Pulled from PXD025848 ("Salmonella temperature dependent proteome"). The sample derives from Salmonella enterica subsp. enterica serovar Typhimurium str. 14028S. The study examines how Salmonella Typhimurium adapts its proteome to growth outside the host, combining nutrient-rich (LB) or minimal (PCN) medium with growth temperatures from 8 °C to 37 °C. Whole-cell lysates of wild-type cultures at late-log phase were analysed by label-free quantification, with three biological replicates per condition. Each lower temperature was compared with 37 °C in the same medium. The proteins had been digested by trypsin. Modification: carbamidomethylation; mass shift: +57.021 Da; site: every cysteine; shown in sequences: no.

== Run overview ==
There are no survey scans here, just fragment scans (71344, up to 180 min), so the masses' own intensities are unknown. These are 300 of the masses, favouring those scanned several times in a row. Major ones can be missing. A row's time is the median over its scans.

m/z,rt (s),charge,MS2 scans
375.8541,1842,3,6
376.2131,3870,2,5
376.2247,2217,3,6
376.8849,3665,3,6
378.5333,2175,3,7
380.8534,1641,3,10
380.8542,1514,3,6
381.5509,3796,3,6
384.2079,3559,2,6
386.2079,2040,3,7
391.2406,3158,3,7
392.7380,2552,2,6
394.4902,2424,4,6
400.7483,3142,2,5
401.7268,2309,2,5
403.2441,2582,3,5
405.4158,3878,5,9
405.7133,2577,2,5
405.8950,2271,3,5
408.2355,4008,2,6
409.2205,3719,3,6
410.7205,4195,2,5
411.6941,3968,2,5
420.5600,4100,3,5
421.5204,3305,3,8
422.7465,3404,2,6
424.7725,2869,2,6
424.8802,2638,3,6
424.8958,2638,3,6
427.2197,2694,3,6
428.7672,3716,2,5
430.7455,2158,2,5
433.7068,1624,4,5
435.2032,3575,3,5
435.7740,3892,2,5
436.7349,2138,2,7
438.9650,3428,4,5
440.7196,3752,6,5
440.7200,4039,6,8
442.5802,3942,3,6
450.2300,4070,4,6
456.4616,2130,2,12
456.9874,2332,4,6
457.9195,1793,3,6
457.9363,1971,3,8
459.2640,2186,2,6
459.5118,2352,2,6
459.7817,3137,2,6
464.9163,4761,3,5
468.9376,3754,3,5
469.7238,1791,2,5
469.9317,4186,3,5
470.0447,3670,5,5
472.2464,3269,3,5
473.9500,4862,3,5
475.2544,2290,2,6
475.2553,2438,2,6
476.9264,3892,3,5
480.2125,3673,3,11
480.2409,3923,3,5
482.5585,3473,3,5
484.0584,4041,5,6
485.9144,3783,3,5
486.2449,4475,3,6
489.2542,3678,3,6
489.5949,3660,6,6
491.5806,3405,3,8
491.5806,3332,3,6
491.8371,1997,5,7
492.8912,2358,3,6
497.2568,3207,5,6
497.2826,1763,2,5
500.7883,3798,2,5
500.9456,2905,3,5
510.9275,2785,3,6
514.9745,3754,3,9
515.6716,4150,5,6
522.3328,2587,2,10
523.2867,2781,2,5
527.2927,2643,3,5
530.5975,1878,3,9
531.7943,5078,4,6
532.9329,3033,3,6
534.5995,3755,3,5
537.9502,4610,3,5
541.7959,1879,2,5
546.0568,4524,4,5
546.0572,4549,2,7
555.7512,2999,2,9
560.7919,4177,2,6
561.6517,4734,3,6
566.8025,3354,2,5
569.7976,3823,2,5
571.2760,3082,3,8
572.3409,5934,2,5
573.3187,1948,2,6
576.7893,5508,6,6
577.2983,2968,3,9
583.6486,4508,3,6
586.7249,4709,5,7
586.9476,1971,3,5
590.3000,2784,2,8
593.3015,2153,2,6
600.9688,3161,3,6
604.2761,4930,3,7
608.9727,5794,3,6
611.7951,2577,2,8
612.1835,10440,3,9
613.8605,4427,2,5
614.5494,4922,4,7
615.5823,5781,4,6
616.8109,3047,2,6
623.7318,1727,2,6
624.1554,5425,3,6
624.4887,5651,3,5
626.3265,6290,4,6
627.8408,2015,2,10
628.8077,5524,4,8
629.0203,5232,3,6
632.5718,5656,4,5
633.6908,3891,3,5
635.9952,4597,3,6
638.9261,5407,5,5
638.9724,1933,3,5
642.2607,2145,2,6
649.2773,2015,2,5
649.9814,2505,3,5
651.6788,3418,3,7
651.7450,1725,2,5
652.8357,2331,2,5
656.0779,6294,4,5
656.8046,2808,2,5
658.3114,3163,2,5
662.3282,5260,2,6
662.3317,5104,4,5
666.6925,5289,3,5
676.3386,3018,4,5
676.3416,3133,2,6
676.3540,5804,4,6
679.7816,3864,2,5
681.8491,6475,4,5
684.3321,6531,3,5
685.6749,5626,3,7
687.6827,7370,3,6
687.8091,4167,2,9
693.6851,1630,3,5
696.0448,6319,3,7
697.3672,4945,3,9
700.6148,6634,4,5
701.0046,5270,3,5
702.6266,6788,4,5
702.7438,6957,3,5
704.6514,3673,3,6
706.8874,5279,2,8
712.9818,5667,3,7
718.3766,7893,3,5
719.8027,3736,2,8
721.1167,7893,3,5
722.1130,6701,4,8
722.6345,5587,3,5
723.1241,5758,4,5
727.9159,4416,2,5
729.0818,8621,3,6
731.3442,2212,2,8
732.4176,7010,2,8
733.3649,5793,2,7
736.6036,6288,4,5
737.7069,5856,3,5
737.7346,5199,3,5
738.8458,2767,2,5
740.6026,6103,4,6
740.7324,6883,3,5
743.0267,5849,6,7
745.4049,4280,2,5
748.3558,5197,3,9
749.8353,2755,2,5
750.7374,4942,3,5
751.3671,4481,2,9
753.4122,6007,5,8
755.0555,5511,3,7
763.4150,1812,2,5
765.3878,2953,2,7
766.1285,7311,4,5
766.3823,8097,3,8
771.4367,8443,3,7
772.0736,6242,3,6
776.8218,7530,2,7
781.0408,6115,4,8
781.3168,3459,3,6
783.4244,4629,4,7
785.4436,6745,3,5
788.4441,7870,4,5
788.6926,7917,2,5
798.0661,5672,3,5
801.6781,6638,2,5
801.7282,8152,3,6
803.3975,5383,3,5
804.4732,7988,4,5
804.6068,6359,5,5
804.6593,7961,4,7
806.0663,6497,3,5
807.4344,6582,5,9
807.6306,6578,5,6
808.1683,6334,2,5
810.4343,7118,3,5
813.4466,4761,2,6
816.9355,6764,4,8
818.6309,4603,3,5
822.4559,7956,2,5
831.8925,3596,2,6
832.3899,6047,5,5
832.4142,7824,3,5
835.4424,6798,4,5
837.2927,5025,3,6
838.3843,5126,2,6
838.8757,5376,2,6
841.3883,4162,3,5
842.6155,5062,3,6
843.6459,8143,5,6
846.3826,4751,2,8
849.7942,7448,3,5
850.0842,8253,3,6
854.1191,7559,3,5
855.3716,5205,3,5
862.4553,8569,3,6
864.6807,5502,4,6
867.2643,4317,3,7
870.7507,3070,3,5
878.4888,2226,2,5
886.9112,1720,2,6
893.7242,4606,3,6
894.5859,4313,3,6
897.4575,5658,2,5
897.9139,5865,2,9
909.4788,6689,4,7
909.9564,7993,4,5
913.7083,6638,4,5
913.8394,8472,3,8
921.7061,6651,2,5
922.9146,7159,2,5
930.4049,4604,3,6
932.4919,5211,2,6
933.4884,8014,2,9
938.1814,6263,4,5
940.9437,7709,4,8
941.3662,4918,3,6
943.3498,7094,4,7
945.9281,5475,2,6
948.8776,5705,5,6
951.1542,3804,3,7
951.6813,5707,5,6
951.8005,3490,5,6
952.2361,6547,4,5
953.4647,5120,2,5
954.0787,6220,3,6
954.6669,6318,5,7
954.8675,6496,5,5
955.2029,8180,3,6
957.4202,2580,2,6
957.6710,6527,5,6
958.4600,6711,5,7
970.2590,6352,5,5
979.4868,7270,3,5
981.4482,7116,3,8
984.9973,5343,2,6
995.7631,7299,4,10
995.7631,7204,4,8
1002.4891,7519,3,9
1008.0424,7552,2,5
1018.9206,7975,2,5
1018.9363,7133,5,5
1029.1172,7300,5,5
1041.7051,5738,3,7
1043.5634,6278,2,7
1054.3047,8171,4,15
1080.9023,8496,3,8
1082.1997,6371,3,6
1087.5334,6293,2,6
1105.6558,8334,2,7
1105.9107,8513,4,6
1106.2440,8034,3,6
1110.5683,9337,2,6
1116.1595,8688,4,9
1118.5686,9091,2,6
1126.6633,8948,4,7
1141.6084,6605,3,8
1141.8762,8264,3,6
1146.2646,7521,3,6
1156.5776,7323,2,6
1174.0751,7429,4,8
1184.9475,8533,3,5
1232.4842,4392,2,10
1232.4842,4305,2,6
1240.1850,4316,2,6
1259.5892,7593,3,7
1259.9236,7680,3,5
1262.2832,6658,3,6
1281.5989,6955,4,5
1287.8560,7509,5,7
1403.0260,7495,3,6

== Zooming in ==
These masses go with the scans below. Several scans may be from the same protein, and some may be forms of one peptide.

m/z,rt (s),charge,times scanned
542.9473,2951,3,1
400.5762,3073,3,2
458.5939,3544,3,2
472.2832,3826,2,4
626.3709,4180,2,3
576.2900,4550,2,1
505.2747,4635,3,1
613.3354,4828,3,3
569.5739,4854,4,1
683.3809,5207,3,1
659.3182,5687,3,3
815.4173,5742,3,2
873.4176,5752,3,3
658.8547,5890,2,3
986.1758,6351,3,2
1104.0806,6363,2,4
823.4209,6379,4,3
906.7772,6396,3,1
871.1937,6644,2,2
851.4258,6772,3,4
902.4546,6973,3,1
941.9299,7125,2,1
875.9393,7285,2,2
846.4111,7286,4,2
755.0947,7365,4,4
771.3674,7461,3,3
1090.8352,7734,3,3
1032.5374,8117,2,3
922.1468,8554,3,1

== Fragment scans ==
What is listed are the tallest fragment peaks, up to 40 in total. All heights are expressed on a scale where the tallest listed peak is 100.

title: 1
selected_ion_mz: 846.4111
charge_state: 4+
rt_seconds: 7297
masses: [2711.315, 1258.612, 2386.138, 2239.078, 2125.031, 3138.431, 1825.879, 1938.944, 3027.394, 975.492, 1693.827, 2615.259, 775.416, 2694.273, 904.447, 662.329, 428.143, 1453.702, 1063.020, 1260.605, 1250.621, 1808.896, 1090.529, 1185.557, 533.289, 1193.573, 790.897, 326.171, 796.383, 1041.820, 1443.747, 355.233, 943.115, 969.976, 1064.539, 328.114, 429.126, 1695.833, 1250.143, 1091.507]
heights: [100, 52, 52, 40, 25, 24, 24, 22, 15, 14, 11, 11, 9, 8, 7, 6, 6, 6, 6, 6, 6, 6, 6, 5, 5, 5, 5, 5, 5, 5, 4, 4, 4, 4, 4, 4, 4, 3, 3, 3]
Matches:
1. LLQSDDPDLFNWLMNHGKPADAELEQMVR: very strong, 99%
Protein: FAD assembly factor SdhE (sdhE, Q7CPV1)
What each peak is: 326.17 internal PDL, 328.11 internal DDP, 355.23 b3, 533.29 y4, 662.33 y5, 775.42 y6, 790.90 y14++, 904.45 y7, 969.98 y17++, 975.49 y8, 1063.02 b18++, 1090.53 y9, 1193.57 y20++, 1258.61 b11, 1443.75 y13, 1825.88 y16, 1938.94 y17, 2125.03 b18, 2239.08 y19, 2386.14 y20, 2694.27 y23-NH3, 2711.32 y23, 3138.43 y27-H2O

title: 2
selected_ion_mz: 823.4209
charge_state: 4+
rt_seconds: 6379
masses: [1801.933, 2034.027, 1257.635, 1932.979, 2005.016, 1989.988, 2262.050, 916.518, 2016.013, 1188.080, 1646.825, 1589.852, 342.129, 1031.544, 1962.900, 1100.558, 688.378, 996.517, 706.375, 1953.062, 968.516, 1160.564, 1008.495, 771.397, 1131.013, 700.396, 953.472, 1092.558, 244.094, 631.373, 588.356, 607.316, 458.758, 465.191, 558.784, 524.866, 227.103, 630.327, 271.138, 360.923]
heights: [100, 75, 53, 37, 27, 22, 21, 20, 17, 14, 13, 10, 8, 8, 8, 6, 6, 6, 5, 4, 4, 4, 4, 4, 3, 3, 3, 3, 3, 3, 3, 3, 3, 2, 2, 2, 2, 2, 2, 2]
Matches:
1. FLVGRDGQVVQRFSPDMTPEDPIVMESIK: strong, 90%
Protein: Thioredoxin/glutathione peroxidase BtuE (btuE, A0A0F6B0T0)
What each peak is: 227.10 internal PE, 342.13 internal PED, 458.76 y8++, 607.32 y5, 688.38 b6, 706.38 y6, 916.52 y8, 1008.50 b18-H2O++, 1031.54 y9, 1188.08 b21++, 1257.64 y11, 1589.85 b14, 1801.93 b16, 1932.98 b17, 2016.01 b18-H2O, 2034.03 b18

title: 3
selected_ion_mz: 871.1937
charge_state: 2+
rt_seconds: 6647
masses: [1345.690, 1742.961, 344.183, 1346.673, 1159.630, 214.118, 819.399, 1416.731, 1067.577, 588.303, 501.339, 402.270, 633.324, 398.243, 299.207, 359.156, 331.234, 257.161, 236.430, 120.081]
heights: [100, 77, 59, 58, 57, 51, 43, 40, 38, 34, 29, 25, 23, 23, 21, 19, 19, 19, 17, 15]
Matches: no reliable match

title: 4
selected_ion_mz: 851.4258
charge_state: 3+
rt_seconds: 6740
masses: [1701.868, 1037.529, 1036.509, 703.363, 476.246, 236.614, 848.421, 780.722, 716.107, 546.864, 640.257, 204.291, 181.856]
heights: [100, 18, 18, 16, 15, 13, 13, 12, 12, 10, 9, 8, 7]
Matches:
1. FSSQGEIVLALQDQGFENINQSK: weak, 60%
Protein: Arginine repressor (argR, P0A1B3), if the peptide is right
What each peak is: 476.25 y4, 703.36 y6, 848.42 b8, 1036.51 y9

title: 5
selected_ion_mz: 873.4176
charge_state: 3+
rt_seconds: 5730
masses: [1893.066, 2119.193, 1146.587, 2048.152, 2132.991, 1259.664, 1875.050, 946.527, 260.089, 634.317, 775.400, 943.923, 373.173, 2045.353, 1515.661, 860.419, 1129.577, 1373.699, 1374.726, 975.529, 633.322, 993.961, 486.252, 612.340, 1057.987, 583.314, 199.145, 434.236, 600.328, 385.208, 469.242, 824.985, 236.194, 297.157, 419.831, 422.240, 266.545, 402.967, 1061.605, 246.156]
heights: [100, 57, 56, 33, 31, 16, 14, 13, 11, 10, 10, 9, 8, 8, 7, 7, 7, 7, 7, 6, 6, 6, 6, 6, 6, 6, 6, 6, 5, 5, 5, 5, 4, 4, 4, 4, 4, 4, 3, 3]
Matches:
1. SGDLLFVSGQVGSHTDGTPEPDFQK: strong, 90%
Protein: Translation initiation inhibitor (STM14_1869, A0A0F6B1F9)
What each peak is: 260.09 b3, 373.17 b4, 422.24 y3, 486.25 b5, 633.32 b6, 634.32 y5, 860.42 y7, 943.92 y18++, 1057.99 y20-H2O++, 1515.66 y14, 2132.99 y20

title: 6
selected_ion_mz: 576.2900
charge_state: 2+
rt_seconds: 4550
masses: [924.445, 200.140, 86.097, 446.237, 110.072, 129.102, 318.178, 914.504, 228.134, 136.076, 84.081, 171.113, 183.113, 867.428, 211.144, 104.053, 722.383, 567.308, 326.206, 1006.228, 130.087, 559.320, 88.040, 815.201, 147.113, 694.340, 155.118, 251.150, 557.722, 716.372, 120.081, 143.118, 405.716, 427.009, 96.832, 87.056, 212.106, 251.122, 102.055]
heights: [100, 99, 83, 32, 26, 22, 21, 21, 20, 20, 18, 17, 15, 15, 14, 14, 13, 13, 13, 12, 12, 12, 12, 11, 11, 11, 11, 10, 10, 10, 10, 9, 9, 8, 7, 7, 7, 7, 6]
Matches:
1. NISDYLGANGK: very strong, 99%
Protein: 3-oxoacyl-[acyl-carrier-protein] reductase FabG (fabG, P0A2C9)
What each peak is: 84.08 Imm-K-NH3, 86.10 Imm-L/I, 87.06 a1, 88.04 Imm-D, 129.10 y1-H2O, 130.09 y1-NH3, 136.08 Imm-Y, 143.12 internal LG-CO, 147.11 y1, 171.11 internal LG, 200.14 a2, 228.13 b2, 318.18 y3, 446.24 y5, 559.32 y6, 722.38 y7, 924.45 y9

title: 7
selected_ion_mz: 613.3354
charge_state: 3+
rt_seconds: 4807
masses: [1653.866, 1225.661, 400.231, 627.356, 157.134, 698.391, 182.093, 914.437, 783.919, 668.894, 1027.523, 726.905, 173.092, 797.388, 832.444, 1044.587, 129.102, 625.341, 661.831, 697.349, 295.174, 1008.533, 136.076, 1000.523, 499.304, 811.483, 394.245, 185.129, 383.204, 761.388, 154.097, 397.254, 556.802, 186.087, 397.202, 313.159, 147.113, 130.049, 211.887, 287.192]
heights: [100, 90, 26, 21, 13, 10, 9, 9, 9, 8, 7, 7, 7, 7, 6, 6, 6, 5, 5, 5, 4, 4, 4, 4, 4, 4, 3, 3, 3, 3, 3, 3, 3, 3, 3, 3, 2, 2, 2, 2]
Matches:
1. ALSDDQRAGILAQVPAGR: very strong, 99%
Protein: 3-oxoacyl-[acyl-carrier-protein] reductase FabG (fabG, P0A2C9)
What each peak is: 157.13 a2, 185.13 b2, 383.20 y4-NH3, 400.23 y4, 499.30 y5, 627.36 y6, 661.83 b13-NH3++, 668.89 y13++, 698.39 y7, 783.92 y15++, 811.48 y8, 832.44 b17++, 914.44 b9, 1027.52 b10, 1653.87 y16

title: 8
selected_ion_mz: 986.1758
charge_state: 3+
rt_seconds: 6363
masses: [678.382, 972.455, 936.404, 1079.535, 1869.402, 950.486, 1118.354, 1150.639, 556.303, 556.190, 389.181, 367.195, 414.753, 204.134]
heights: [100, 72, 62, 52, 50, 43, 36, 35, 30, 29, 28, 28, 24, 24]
Matches:
1. AIIGVMVESHLVEGNQSLESGQPLTYGK: weak, 60%
Protein: Phospho-2-dehydro-3-deoxyheptonate aldolase (aroG, A0A0F6AYR0), if the peptide is right
What each peak is: 204.13 y2, 367.20 y3, 678.38 y6, 950.49 y9, 1079.54 y10, 1150.64 b11

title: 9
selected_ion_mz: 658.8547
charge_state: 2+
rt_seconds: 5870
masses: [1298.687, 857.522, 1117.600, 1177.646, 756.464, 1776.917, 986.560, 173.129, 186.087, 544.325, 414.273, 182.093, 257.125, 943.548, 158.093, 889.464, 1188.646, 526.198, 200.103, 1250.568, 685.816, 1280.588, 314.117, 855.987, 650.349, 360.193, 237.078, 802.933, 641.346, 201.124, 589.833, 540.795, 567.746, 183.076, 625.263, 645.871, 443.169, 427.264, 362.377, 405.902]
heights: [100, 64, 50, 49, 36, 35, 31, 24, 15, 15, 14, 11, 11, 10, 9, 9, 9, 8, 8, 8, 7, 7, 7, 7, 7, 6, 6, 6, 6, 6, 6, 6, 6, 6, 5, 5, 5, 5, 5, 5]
Matches:
1. QAMETVINALAR: very strong, 99%
Protein: Fumarase D (fumD, P0A1T4)
What each peak is: 158.09 y1-NH3, 182.09 b2-H2O, 183.08 b2-NH3, 200.10 b2, 314.12 b3-NH3, 544.33 y5, 650.35 precursor-NH3++, 756.46 y7, 857.52 y8, 986.56 y9, 1117.60 y10, 1188.65 y11

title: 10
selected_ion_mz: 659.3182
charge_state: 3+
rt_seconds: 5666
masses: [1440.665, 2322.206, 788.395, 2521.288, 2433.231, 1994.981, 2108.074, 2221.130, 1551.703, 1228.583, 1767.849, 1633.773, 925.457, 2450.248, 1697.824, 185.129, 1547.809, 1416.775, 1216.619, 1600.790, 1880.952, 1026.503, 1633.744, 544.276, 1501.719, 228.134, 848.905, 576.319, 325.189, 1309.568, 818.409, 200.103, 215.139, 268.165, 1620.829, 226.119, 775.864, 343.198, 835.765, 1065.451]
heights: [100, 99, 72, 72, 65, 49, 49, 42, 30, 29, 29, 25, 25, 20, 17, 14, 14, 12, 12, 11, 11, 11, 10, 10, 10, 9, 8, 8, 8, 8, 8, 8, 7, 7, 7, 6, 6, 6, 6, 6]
Matches:
1. AGLTPQVMIDFSHANSCK: weak, 60%
Protein: Phospho-2-dehydro-3-deoxyheptonate aldolase (aroG, A0A0F6AYR0), if the peptide is right
What each peak is: 325.19 b4-H2O, 343.20 b4, 1065.45 y9, 1309.57 y11, 1633.74 y14
Further peaks fit a co-eluting peptide: IAQTLLNLAKQPDAMTHPDGMQIK [z=4] - 185.13 b2, 576.32 y5, 788.40 y7, 925.46 y8, 1026.50 y9, 1228.58 y11, 1440.67 y13, 1767.85 y16, 1994.98 y18, 2108.07 y19, 2322.21 y21, 2450.25 y22, 2521.29 y23

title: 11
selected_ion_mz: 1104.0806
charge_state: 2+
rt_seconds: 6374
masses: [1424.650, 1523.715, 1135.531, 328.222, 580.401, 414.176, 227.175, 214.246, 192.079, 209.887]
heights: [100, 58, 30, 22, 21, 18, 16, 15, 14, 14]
Matches:
1. IITIGSVVGTMGNAGQANYAAAK: weak, 60%
Protein: 3-oxoacyl-[acyl-carrier-protein] reductase FabG (fabG, P0A2C9), if the peptide is right
What each peak is: 227.18 b2, 328.22 b3, 1135.53 y12, 1424.65 y15, 1523.72 y16

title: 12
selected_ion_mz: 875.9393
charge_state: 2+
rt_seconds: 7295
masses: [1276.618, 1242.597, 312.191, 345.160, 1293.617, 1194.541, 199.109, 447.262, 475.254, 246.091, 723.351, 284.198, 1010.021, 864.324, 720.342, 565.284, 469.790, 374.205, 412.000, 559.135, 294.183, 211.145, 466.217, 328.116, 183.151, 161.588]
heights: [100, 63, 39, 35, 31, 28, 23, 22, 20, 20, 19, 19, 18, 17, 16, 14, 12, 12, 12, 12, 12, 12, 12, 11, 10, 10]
Matches:
1. TPLYPDDILWNFEK: strong, 90%
Protein: Thioredoxin/glutathione peroxidase BtuE (btuE, A0A0F6B0T0)
What each peak is: 183.15 internal PL-CO, 199.11 b2, 211.15 internal PL, 284.20 a3, 294.18 b3-H2O, 312.19 b3, 328.12 internal PDD, 374.21 internal PLY, 447.26 a4, 475.25 b4, 720.34 y11++, 723.35 y5, 1276.62 y10

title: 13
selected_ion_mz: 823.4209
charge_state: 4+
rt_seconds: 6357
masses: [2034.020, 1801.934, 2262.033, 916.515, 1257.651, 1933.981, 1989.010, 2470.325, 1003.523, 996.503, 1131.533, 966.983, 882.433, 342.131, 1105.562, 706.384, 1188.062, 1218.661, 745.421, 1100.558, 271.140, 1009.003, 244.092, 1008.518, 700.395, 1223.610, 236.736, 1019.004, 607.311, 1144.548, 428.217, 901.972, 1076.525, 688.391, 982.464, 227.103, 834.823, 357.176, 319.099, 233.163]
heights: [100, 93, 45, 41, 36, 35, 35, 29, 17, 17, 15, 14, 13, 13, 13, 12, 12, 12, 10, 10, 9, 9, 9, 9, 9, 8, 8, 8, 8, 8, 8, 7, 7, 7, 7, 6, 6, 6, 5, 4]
The same precursor as scan 2 and at about the same time. Recurring here: that scan's b6, b16, b18, b21++, y5, y6, y8 and y11.
Matches:
1. FLVGRDGQVVQRFSPDMTPEDPIVMESIK: strong, 90%
Protein: Thioredoxin/glutathione peroxidase BtuE (btuE, A0A0F6B0T0)
What each peak is: 227.10 internal PE, 233.16 a2, 342.13 internal PED, 607.31 y5, 688.39 b6, 706.38 y6, 916.52 y8, 966.98 b17++, 1008.52 b18-H2O++, 1009.00 b18-NH3++, 1188.06 b21++, 1257.65 y11, 1801.93 b16, 2034.02 b18

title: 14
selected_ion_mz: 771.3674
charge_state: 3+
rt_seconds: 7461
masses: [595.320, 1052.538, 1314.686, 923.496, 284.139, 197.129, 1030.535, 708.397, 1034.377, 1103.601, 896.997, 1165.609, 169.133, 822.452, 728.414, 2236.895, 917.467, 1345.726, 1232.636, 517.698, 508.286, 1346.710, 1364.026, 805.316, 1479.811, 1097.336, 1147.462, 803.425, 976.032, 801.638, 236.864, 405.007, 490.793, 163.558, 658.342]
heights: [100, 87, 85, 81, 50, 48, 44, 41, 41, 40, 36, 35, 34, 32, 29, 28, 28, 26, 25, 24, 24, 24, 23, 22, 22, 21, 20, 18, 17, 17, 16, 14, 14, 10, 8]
Matches:
1. MKDDEWNDIIETNLSSVFR: very strong, 99%
Protein: 3-oxoacyl-[acyl-carrier-protein] reductase FabG (fabG, P0A2C9)
What each peak is: 508.29 y4, 517.70 b8++, 595.32 y5, 708.40 y6, 805.32 b6, 822.45 y7, 923.50 y8, 1034.38 b8, 1052.54 y9, 1147.46 b9, 1165.61 y10

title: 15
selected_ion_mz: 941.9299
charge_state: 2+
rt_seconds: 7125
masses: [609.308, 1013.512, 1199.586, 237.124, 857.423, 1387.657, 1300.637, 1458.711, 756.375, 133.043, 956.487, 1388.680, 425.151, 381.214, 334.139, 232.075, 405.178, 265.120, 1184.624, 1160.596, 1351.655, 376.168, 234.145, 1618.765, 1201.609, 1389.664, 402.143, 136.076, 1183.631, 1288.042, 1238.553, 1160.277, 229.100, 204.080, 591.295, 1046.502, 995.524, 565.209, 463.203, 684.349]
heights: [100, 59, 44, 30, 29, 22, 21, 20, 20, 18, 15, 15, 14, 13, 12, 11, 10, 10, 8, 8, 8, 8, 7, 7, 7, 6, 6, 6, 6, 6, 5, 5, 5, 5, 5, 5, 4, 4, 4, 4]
Matches:
1. TYCASTWGVTFPMFSK: very strong, 99%
Protein: Thioredoxin/glutathione peroxidase BtuE (btuE, A0A0F6B0T0)
What each peak is: 133.04 Imm-C(cam), 136.08 Imm-Y, 204.08 internal CA-CO, 229.10 internal PM, 232.08 internal CA, 234.15 y2, 237.12 a2, 265.12 b2, 376.17 internal FPM, 381.21 y3, 425.15 b3, 463.20 internal PMFS, 565.21 b5-H2O, 591.30 y5-H2O, 609.31 y5, 756.38 y6, 857.42 y7, 956.49 y8, 1013.51 y9, 1199.59 y10, 1300.64 y11, 1387.66 y12, 1458.71 y13, 1618.77 y14

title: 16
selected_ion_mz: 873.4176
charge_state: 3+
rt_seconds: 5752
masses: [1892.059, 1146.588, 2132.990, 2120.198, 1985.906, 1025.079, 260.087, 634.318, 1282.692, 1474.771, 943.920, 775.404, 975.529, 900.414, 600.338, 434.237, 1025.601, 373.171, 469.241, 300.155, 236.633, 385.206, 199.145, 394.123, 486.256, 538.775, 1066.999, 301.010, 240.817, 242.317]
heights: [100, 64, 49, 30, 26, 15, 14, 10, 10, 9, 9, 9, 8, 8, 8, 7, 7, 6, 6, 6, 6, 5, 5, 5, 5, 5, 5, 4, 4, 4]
Same precursor as scan 5 and at about the same time. Shared peaks include scan 5's b3, b4, b5, y5, y18++ and y20.
Matches:
1. SGDLLFVSGQVGSHTDGTPEPDFQK: strong, 90%
Protein: Translation initiation inhibitor (STM14_1869, A0A0F6B1F9)
What each peak is: 260.09 b3, 373.17 b4, 486.26 b5, 634.32 y5, 900.41 y17++, 943.92 y18++, 1067.00 y20++, 1985.91 y19, 2132.99 y20

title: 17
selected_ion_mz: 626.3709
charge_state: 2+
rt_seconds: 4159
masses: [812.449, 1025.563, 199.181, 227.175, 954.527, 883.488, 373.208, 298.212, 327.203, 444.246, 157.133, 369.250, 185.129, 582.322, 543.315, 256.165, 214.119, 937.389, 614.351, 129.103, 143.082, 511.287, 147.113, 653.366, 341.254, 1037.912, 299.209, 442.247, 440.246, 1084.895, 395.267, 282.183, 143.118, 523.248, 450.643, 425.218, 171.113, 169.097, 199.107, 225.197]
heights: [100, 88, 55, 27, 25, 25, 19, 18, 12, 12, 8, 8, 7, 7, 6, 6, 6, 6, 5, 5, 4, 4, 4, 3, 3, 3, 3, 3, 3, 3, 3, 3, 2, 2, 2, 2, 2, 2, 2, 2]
Matches:
1. LIAAAPTAVAPEK: very strong, 99%
Protein: Thioredoxin/glutathione peroxidase BtuE (btuE, A0A0F6B0T0)
What each peak is: 129.10 y1-H2O, 143.08 internal AA, 143.12 internal AV-CO, 147.11 y1, 157.13 internal IA-CO, 169.10 internal AP, 171.11 internal AV, 185.13 internal IA, 199.11 internal PT, 199.18 a2, 214.12 internal AAA, 227.18 b2, 256.17 internal IAA, 298.21 b3, 327.20 internal IAAA, 341.25 a4, 369.25 b4, 373.21 y3, 442.25 y9++, 444.25 y4, 543.32 y5, 614.35 y6, 812.45 y8, 883.49 y9, 954.53 y10, 1025.56 y11

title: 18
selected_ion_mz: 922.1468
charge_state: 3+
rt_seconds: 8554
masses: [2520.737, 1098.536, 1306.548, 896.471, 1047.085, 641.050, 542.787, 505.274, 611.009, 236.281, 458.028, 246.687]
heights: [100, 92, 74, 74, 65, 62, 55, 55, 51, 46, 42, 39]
Matches:
1. ALAQQATETLGLVVGDVSDPFFGAMVK: weak, 60%
Protein: HTH-type transcriptional regulator GalR (galR, P0CL11), if the peptide is right
What each peak is: 505.27 y5, 896.47 y8, 1098.54 y10

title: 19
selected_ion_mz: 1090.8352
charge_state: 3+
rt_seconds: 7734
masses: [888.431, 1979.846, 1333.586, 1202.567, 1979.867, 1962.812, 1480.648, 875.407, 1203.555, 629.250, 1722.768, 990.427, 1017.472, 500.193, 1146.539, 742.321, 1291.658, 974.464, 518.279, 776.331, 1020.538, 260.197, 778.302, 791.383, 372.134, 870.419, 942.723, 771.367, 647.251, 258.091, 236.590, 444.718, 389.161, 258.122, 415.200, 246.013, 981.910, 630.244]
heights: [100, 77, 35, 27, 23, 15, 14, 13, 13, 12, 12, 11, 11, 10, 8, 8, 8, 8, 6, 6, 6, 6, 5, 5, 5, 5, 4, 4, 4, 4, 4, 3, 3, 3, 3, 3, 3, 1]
Matches:
1. AWADQGFVVLGFPCNQFMGQEPGSEEEIK: very strong, 99%
Protein: Thioredoxin/glutathione peroxidase BtuE (btuE, A0A0F6B0T0)
What each peak is: 258.09 internal PC, 258.12 b2, 260.20 y2, 372.13 internal PCN, 444.72 y8++, 500.19 internal PCNQ, 518.28 y4, 776.33 b7, 778.30 internal PCNQFM, 791.38 y7, 870.42 y8-H2O, 875.41 b8, 888.43 y8, 974.46 b9, 981.91 y17-NH3++, 990.43 y17++, 1017.47 y9, 1202.57 y11, 1291.66 b12, 1333.59 y12, 1480.65 y13, 1722.77 y15, 1962.81 y17-NH3, 1979.85 y17

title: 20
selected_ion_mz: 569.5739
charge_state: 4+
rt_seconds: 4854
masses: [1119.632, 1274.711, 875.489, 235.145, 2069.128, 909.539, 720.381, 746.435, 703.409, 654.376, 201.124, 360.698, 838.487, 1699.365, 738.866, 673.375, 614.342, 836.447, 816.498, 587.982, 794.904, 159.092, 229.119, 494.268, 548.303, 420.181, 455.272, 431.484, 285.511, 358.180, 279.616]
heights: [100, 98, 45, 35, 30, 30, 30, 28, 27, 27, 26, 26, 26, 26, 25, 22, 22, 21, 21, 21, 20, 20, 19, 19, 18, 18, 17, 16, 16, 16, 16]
Matches:
1. ARHQVAGLPAPEVFVTAERVK: strong, 90%
Protein: Phosphatase (yfbT, A0A0F6B475)
What each peak is: 235.15 y6+++, 360.70 b7++, 614.34 b12++, 673.38 y12++, 703.41 y6, 720.38 b7, 1274.71 y11

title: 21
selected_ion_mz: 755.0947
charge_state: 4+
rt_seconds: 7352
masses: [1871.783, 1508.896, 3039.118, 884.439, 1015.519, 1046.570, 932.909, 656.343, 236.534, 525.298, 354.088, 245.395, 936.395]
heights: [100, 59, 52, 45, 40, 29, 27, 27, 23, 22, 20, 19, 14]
Matches:
1. GMRELDISIMPFFEHEYDSLSDEEK: weak, 60%
Protein: FAD assembly factor SdhE (sdhE, Q7CPV1), if the peptide is right
What each peak is: 884.44 b8-H2O, 936.40 y15++, 1015.52 b9, 1871.78 y15

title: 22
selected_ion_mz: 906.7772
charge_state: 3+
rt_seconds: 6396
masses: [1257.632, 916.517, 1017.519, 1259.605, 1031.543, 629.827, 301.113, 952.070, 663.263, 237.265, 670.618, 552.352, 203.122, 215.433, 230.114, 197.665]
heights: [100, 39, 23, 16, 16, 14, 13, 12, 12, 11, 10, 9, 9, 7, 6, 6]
Compared with scan 2, the neutral mass is about 572.34 Da lighter. The peaks in common include scan 2's y8, y9 and y11. Moved by the same mass: that scan's b14 to 1017.52 (b9 here).
Matches:
1. DGQVVQRFSPDMTPEDPIVMESIK: weak, 60%
Protein: Thioredoxin/glutathione peroxidase BtuE (btuE, A0A0F6B0T0), if the peptide is right
What each peak is: 301.11 b3, 916.52 y8, 1017.52 b9, 1031.54 y9, 1257.63 y11

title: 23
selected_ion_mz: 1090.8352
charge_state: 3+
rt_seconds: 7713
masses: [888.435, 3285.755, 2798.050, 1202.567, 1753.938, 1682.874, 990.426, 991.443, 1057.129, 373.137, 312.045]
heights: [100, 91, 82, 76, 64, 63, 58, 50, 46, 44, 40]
The same precursor as scan 19 and at about the same time. Shared peaks include scan 19's y8, y11 and y17++.
Matches:
1. AWADQGFVVLGFPCNQFMGQEPGSEEEIK: weak, 60%
Protein: Thioredoxin/glutathione peroxidase BtuE (btuE, A0A0F6B0T0), if the peptide is right
What each peak is: 888.44 y8, 990.43 y17++, 1202.57 y11

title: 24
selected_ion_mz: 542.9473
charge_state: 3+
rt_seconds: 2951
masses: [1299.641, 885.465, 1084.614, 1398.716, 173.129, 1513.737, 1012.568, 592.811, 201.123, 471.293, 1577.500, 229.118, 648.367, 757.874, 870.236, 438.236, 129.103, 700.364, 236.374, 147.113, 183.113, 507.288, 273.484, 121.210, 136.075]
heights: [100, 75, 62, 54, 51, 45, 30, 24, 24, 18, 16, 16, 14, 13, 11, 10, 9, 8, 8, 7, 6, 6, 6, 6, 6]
Matches:
1. IDVN[+0.9840]GDARHPLYQK: very strong, 98%
Protein: Thioredoxin/glutathione peroxidase BtuE (btuE, A0A0F6B0T0)
What each peak is: 129.10 y1-H2O, 136.08 Imm-Y, 147.11 y1, 201.12 a2, 229.12 b2, 438.24 y3, 592.81 y10++, 648.37 y5, 1012.57 y8, 1299.64 y11, 1398.72 y12, 1513.74 y13

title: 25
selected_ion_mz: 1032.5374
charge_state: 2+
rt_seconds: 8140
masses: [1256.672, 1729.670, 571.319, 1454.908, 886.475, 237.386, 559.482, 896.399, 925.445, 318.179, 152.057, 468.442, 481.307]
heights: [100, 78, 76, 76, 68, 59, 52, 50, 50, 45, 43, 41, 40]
Matches:
1. GFLFDLDGTLVDSLPAVER: weak, 60%
Protein: Phosphatase (yfbT, A0A0F6B475), if the peptide is right
What each peak is: 318.18 b3, 571.32 y5, 886.48 y8, 1256.67 y12

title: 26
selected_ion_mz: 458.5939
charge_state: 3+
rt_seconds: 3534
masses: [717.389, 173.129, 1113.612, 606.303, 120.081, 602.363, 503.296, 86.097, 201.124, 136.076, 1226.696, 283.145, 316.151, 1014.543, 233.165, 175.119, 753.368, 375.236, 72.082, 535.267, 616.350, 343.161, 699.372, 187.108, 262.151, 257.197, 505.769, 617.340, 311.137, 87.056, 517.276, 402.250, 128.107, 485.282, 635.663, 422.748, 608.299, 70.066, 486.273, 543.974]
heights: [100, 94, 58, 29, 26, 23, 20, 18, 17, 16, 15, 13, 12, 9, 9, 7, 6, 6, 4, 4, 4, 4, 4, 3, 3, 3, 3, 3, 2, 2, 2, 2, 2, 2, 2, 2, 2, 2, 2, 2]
Matches:
1. FLVGRDGQVVQR: weak, 45%
Protein: Thioredoxin/glutathione peroxidase BtuE (btuE, A0A0F6B0T0), if the peptide is right
What each peak is: 72.08 Imm-V, 86.10 Imm-L/I, 120.08 Imm-F, 175.12 y1, 233.17 a2, 402.25 y3, 1014.54 y9, 1113.61 y10, 1226.70 y11
Further peaks fit a co-eluting peptide: SIDVQISR [z=2] - 201.12 b2, 262.15 y2, 316.15 b3, 375.24 y3, 503.30 y4, 602.36 y5, 717.39 y6

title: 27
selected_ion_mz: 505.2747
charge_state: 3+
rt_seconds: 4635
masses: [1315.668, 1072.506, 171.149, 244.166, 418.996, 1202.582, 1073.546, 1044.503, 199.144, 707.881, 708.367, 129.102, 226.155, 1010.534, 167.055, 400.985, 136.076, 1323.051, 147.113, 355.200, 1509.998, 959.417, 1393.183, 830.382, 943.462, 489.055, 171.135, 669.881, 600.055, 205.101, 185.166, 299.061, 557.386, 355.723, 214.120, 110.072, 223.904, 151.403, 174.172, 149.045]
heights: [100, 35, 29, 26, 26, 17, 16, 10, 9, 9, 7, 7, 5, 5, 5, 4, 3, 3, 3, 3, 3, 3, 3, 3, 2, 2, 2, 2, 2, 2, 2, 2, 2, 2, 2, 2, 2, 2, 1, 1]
Matches:
1. VVLEMRDLGQEPK: very strong, 99%
Protein: Fumarase D (fumD, P0A1T4)
What each peak is: 129.10 y1-H2O, 147.11 y1, 171.15 a2, 199.14 b2, 226.16 y2-H2O, 244.17 y2, 355.20 y3-H2O, 1073.55 y9, 1202.58 y10, 1315.67 y11

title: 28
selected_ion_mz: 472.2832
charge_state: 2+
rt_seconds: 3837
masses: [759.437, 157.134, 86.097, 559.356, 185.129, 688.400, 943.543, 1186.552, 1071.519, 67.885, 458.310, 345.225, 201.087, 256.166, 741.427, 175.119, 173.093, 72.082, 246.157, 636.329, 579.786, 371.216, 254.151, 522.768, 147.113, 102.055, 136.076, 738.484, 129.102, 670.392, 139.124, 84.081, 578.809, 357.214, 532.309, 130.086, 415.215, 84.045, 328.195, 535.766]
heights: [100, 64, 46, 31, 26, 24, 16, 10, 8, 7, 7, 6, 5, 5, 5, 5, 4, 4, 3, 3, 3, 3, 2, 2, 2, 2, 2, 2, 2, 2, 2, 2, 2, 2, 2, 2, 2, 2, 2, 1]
Matches:
1. AIAETLVAR: very strong, 99%
Protein: 3-oxoacyl-[acyl-carrier-protein] reductase FabG (fabG, P0A2C9)
What each peak is: 72.08 Imm-V, 84.05 Imm-E-H2O, 86.10 Imm-L/I, 102.06 Imm-E, 157.13 a2, 173.09 internal AE-CO, 175.12 y1, 185.13 b2, 201.09 internal AE, 246.16 y2, 256.17 b3, 328.20 y3-NH3, 345.23 y3, 371.22 y7-H2O++, 458.31 y4, 559.36 y5, 670.39 y6-H2O, 688.40 y6, 741.43 y7-H2O, 759.44 y7

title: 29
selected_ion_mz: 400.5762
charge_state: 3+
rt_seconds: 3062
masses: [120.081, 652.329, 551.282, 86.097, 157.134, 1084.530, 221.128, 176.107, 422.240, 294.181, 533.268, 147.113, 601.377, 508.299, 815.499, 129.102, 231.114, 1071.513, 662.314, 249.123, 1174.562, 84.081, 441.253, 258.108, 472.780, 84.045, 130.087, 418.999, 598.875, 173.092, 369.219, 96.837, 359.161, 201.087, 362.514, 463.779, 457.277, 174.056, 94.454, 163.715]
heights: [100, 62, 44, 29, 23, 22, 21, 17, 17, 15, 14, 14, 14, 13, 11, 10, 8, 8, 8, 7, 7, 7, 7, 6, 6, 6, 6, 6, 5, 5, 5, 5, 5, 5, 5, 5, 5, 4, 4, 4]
Matches:
1. AIAETLVARGAK: strong, 90%
Protein: 3-oxoacyl-[acyl-carrier-protein] reductase FabG (fabG, P0A2C9)
What each peak is: 84.05 Imm-E-H2O, 84.08 Imm-K-NH3, 86.10 Imm-L/I, 129.10 y1-H2O, 130.09 y1-NH3, 147.11 y1, 157.13 a2, 463.78 y9-H2O++, 472.78 y9++, 508.30 y10++, 601.38 y6

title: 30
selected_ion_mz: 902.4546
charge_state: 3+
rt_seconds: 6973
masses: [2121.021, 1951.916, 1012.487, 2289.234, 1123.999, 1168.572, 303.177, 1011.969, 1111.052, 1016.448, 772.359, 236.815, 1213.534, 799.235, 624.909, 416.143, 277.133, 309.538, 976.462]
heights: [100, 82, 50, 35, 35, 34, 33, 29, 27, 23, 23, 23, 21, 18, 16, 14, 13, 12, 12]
Matches:
1. GITVNVVAPGFIETDMTRALSDDQR: weak, 60%
Protein: 3-oxoacyl-[acyl-carrier-protein] reductase FabG (fabG, P0A2C9), if the peptide is right
What each peak is: 303.18 y2, 976.46 y17++, 1111.05 y20++, 1951.92 y17

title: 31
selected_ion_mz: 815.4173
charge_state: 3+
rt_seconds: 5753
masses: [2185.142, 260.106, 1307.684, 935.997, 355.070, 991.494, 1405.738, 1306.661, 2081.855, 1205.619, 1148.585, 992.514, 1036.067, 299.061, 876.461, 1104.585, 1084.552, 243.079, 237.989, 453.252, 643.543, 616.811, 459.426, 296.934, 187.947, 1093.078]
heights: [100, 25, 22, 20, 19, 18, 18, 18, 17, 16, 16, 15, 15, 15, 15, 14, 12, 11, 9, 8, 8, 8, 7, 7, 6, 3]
Matches:
1. MQNSLLNTHVTTIDGEVTTLEK: strong, 90%
Protein: Thioredoxin/glutathione peroxidase BtuE (btuE, A0A0F6B0T0)
What each peak is: 243.08 b2-NH3, 260.11 b2, 876.46 y8, 936.00 y17++, 991.49 y9, 992.51 y18++, 1036.07 y19++, 1084.55 y20-NH3++, 1093.08 y20++, 1104.59 y10, 1148.59 y21-NH3++, 1205.62 y11, 1306.66 y12, 1405.74 y13, 2185.14 y20

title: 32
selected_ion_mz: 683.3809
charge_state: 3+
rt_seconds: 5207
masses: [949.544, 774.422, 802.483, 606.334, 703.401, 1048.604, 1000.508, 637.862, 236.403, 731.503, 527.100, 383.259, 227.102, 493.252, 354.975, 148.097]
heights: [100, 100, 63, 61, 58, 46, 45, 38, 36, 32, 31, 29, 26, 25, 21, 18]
Matches:
1. HQVAGLPAPEVFVTAERVK: strong, 90%
Protein: Phosphatase (yfbT, A0A0F6B475)
What each peak is: 227.10 internal PE, 493.25 b5, 606.33 b6, 637.86 y11++, 703.40 b7, 774.42 b8, 802.48 y7, 949.54 y8, 1000.51 b10, 1048.60 y9

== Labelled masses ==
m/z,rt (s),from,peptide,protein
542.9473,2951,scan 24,IDVN[+0.9840]GDARHPLYQK,btuE
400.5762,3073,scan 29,AIAETLVARGAK,fabG
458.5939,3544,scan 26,FLVGRDGQVVQR (only a guess),"btuE, if the peptide is right"
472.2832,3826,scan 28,AIAETLVAR,fabG
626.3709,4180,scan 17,LIAAAPTAVAPEK,btuE
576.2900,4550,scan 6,NISDYLGANGK,fabG
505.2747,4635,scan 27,VVLEMRDLGQEPK,fumD
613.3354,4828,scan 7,ALSDDQRAGILAQVPAGR,fabG
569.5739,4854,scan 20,ARHQVAGLPAPEVFVTAERVK,yfbT
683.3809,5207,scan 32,HQVAGLPAPEVFVTAERVK,yfbT
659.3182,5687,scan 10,AGLTPQVMIDFSHANSCK (uncertain),"aroG, if the peptide is right"
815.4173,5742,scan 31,MQNSLLNTHVTTIDGEVTTLEK,btuE
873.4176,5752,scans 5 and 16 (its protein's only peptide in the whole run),SGDLLFVSGQVGSHTDGTPEPDFQK,Translation initiation inhibitor (A0A0F6B1F9) (rests on one peptide)
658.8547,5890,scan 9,QAMETVINALAR,fumD
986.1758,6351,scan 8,AIIGVMVESHLVEGNQSLESGQPLTYGK (uncertain),"aroG, if the peptide is right"
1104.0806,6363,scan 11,IITIGSVVGTMGNAGQANYAAAK (uncertain),"fabG, if the peptide is right"
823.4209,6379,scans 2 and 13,FLVGRDGQVVQRFSPDMTPEDPIVMESIK,btuE
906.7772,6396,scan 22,DGQVVQRFSPDMTPEDPIVMESIK (uncertain),"btuE, if the peptide is right"
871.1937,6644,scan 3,unknown,-
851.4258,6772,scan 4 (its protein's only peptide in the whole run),FSSQGEIVLALQDQGFENINQSK (uncertain),"argR, if the peptide is right (rests on one peptide)"
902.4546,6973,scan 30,GITVNVVAPGFIETDMTRALSDDQR (uncertain),"fabG, if the peptide is right"
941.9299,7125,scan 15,TYCASTWGVTFPMFSK,btuE
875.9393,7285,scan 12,TPLYPDDILWNFEK,btuE
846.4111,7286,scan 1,LLQSDDPDLFNWLMNHGKPADAELEQMVR,sdhE
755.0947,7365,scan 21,GMRELDISIMPFFEHEYDSLSDEEK (uncertain),"sdhE, if the peptide is right"
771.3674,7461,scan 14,MKDDEWNDIIETNLSSVFR,fabG
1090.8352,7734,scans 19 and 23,AWADQGFVVLGFPCNQFMGQEPGSEEEIK,btuE
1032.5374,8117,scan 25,GFLFDLDGTLVDSLPAVER (uncertain),"yfbT, if the peptide is right"
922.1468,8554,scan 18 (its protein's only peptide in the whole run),ALAQQATETLGLVVGDVSDPFFGAMVK (uncertain),"galR, if the peptide is right (rests on one peptide)"

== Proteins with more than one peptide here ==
- Scans 2, 12, 13, 15, 17, 19, 24 and 31: 7 peptides of Thioredoxin/glutathione peroxidase BtuE (btuE, A0A0F6B0T0). These scans cover residues 1-22, 52-123 and 136-178 of its 183 residues. Scans 22, 23 and 26 may belong here too.
- Scans 6, 7, 14, 28 and 29: 5 peptides of 3-oxoacyl-[acyl-carrier-protein] reductase FabG (fabG, P0A2C9). These scans cover residues 20-31, 44-54, 98-116 and 191-208 of its 244 residues. Scans 11 and 30 may belong here too.
- Scans 9 and 27: 2 peptides of Fumarase D (fumD, P0A1T4). These scans cover residues 21-33 and 58-69 of its 70 residues.
- Scans 20 and 32: 2 peptides of Phosphatase (yfbT, A0A0F6B475). These scans cover residues 115-135 of its 219 residues. Scan 25 may belong here too.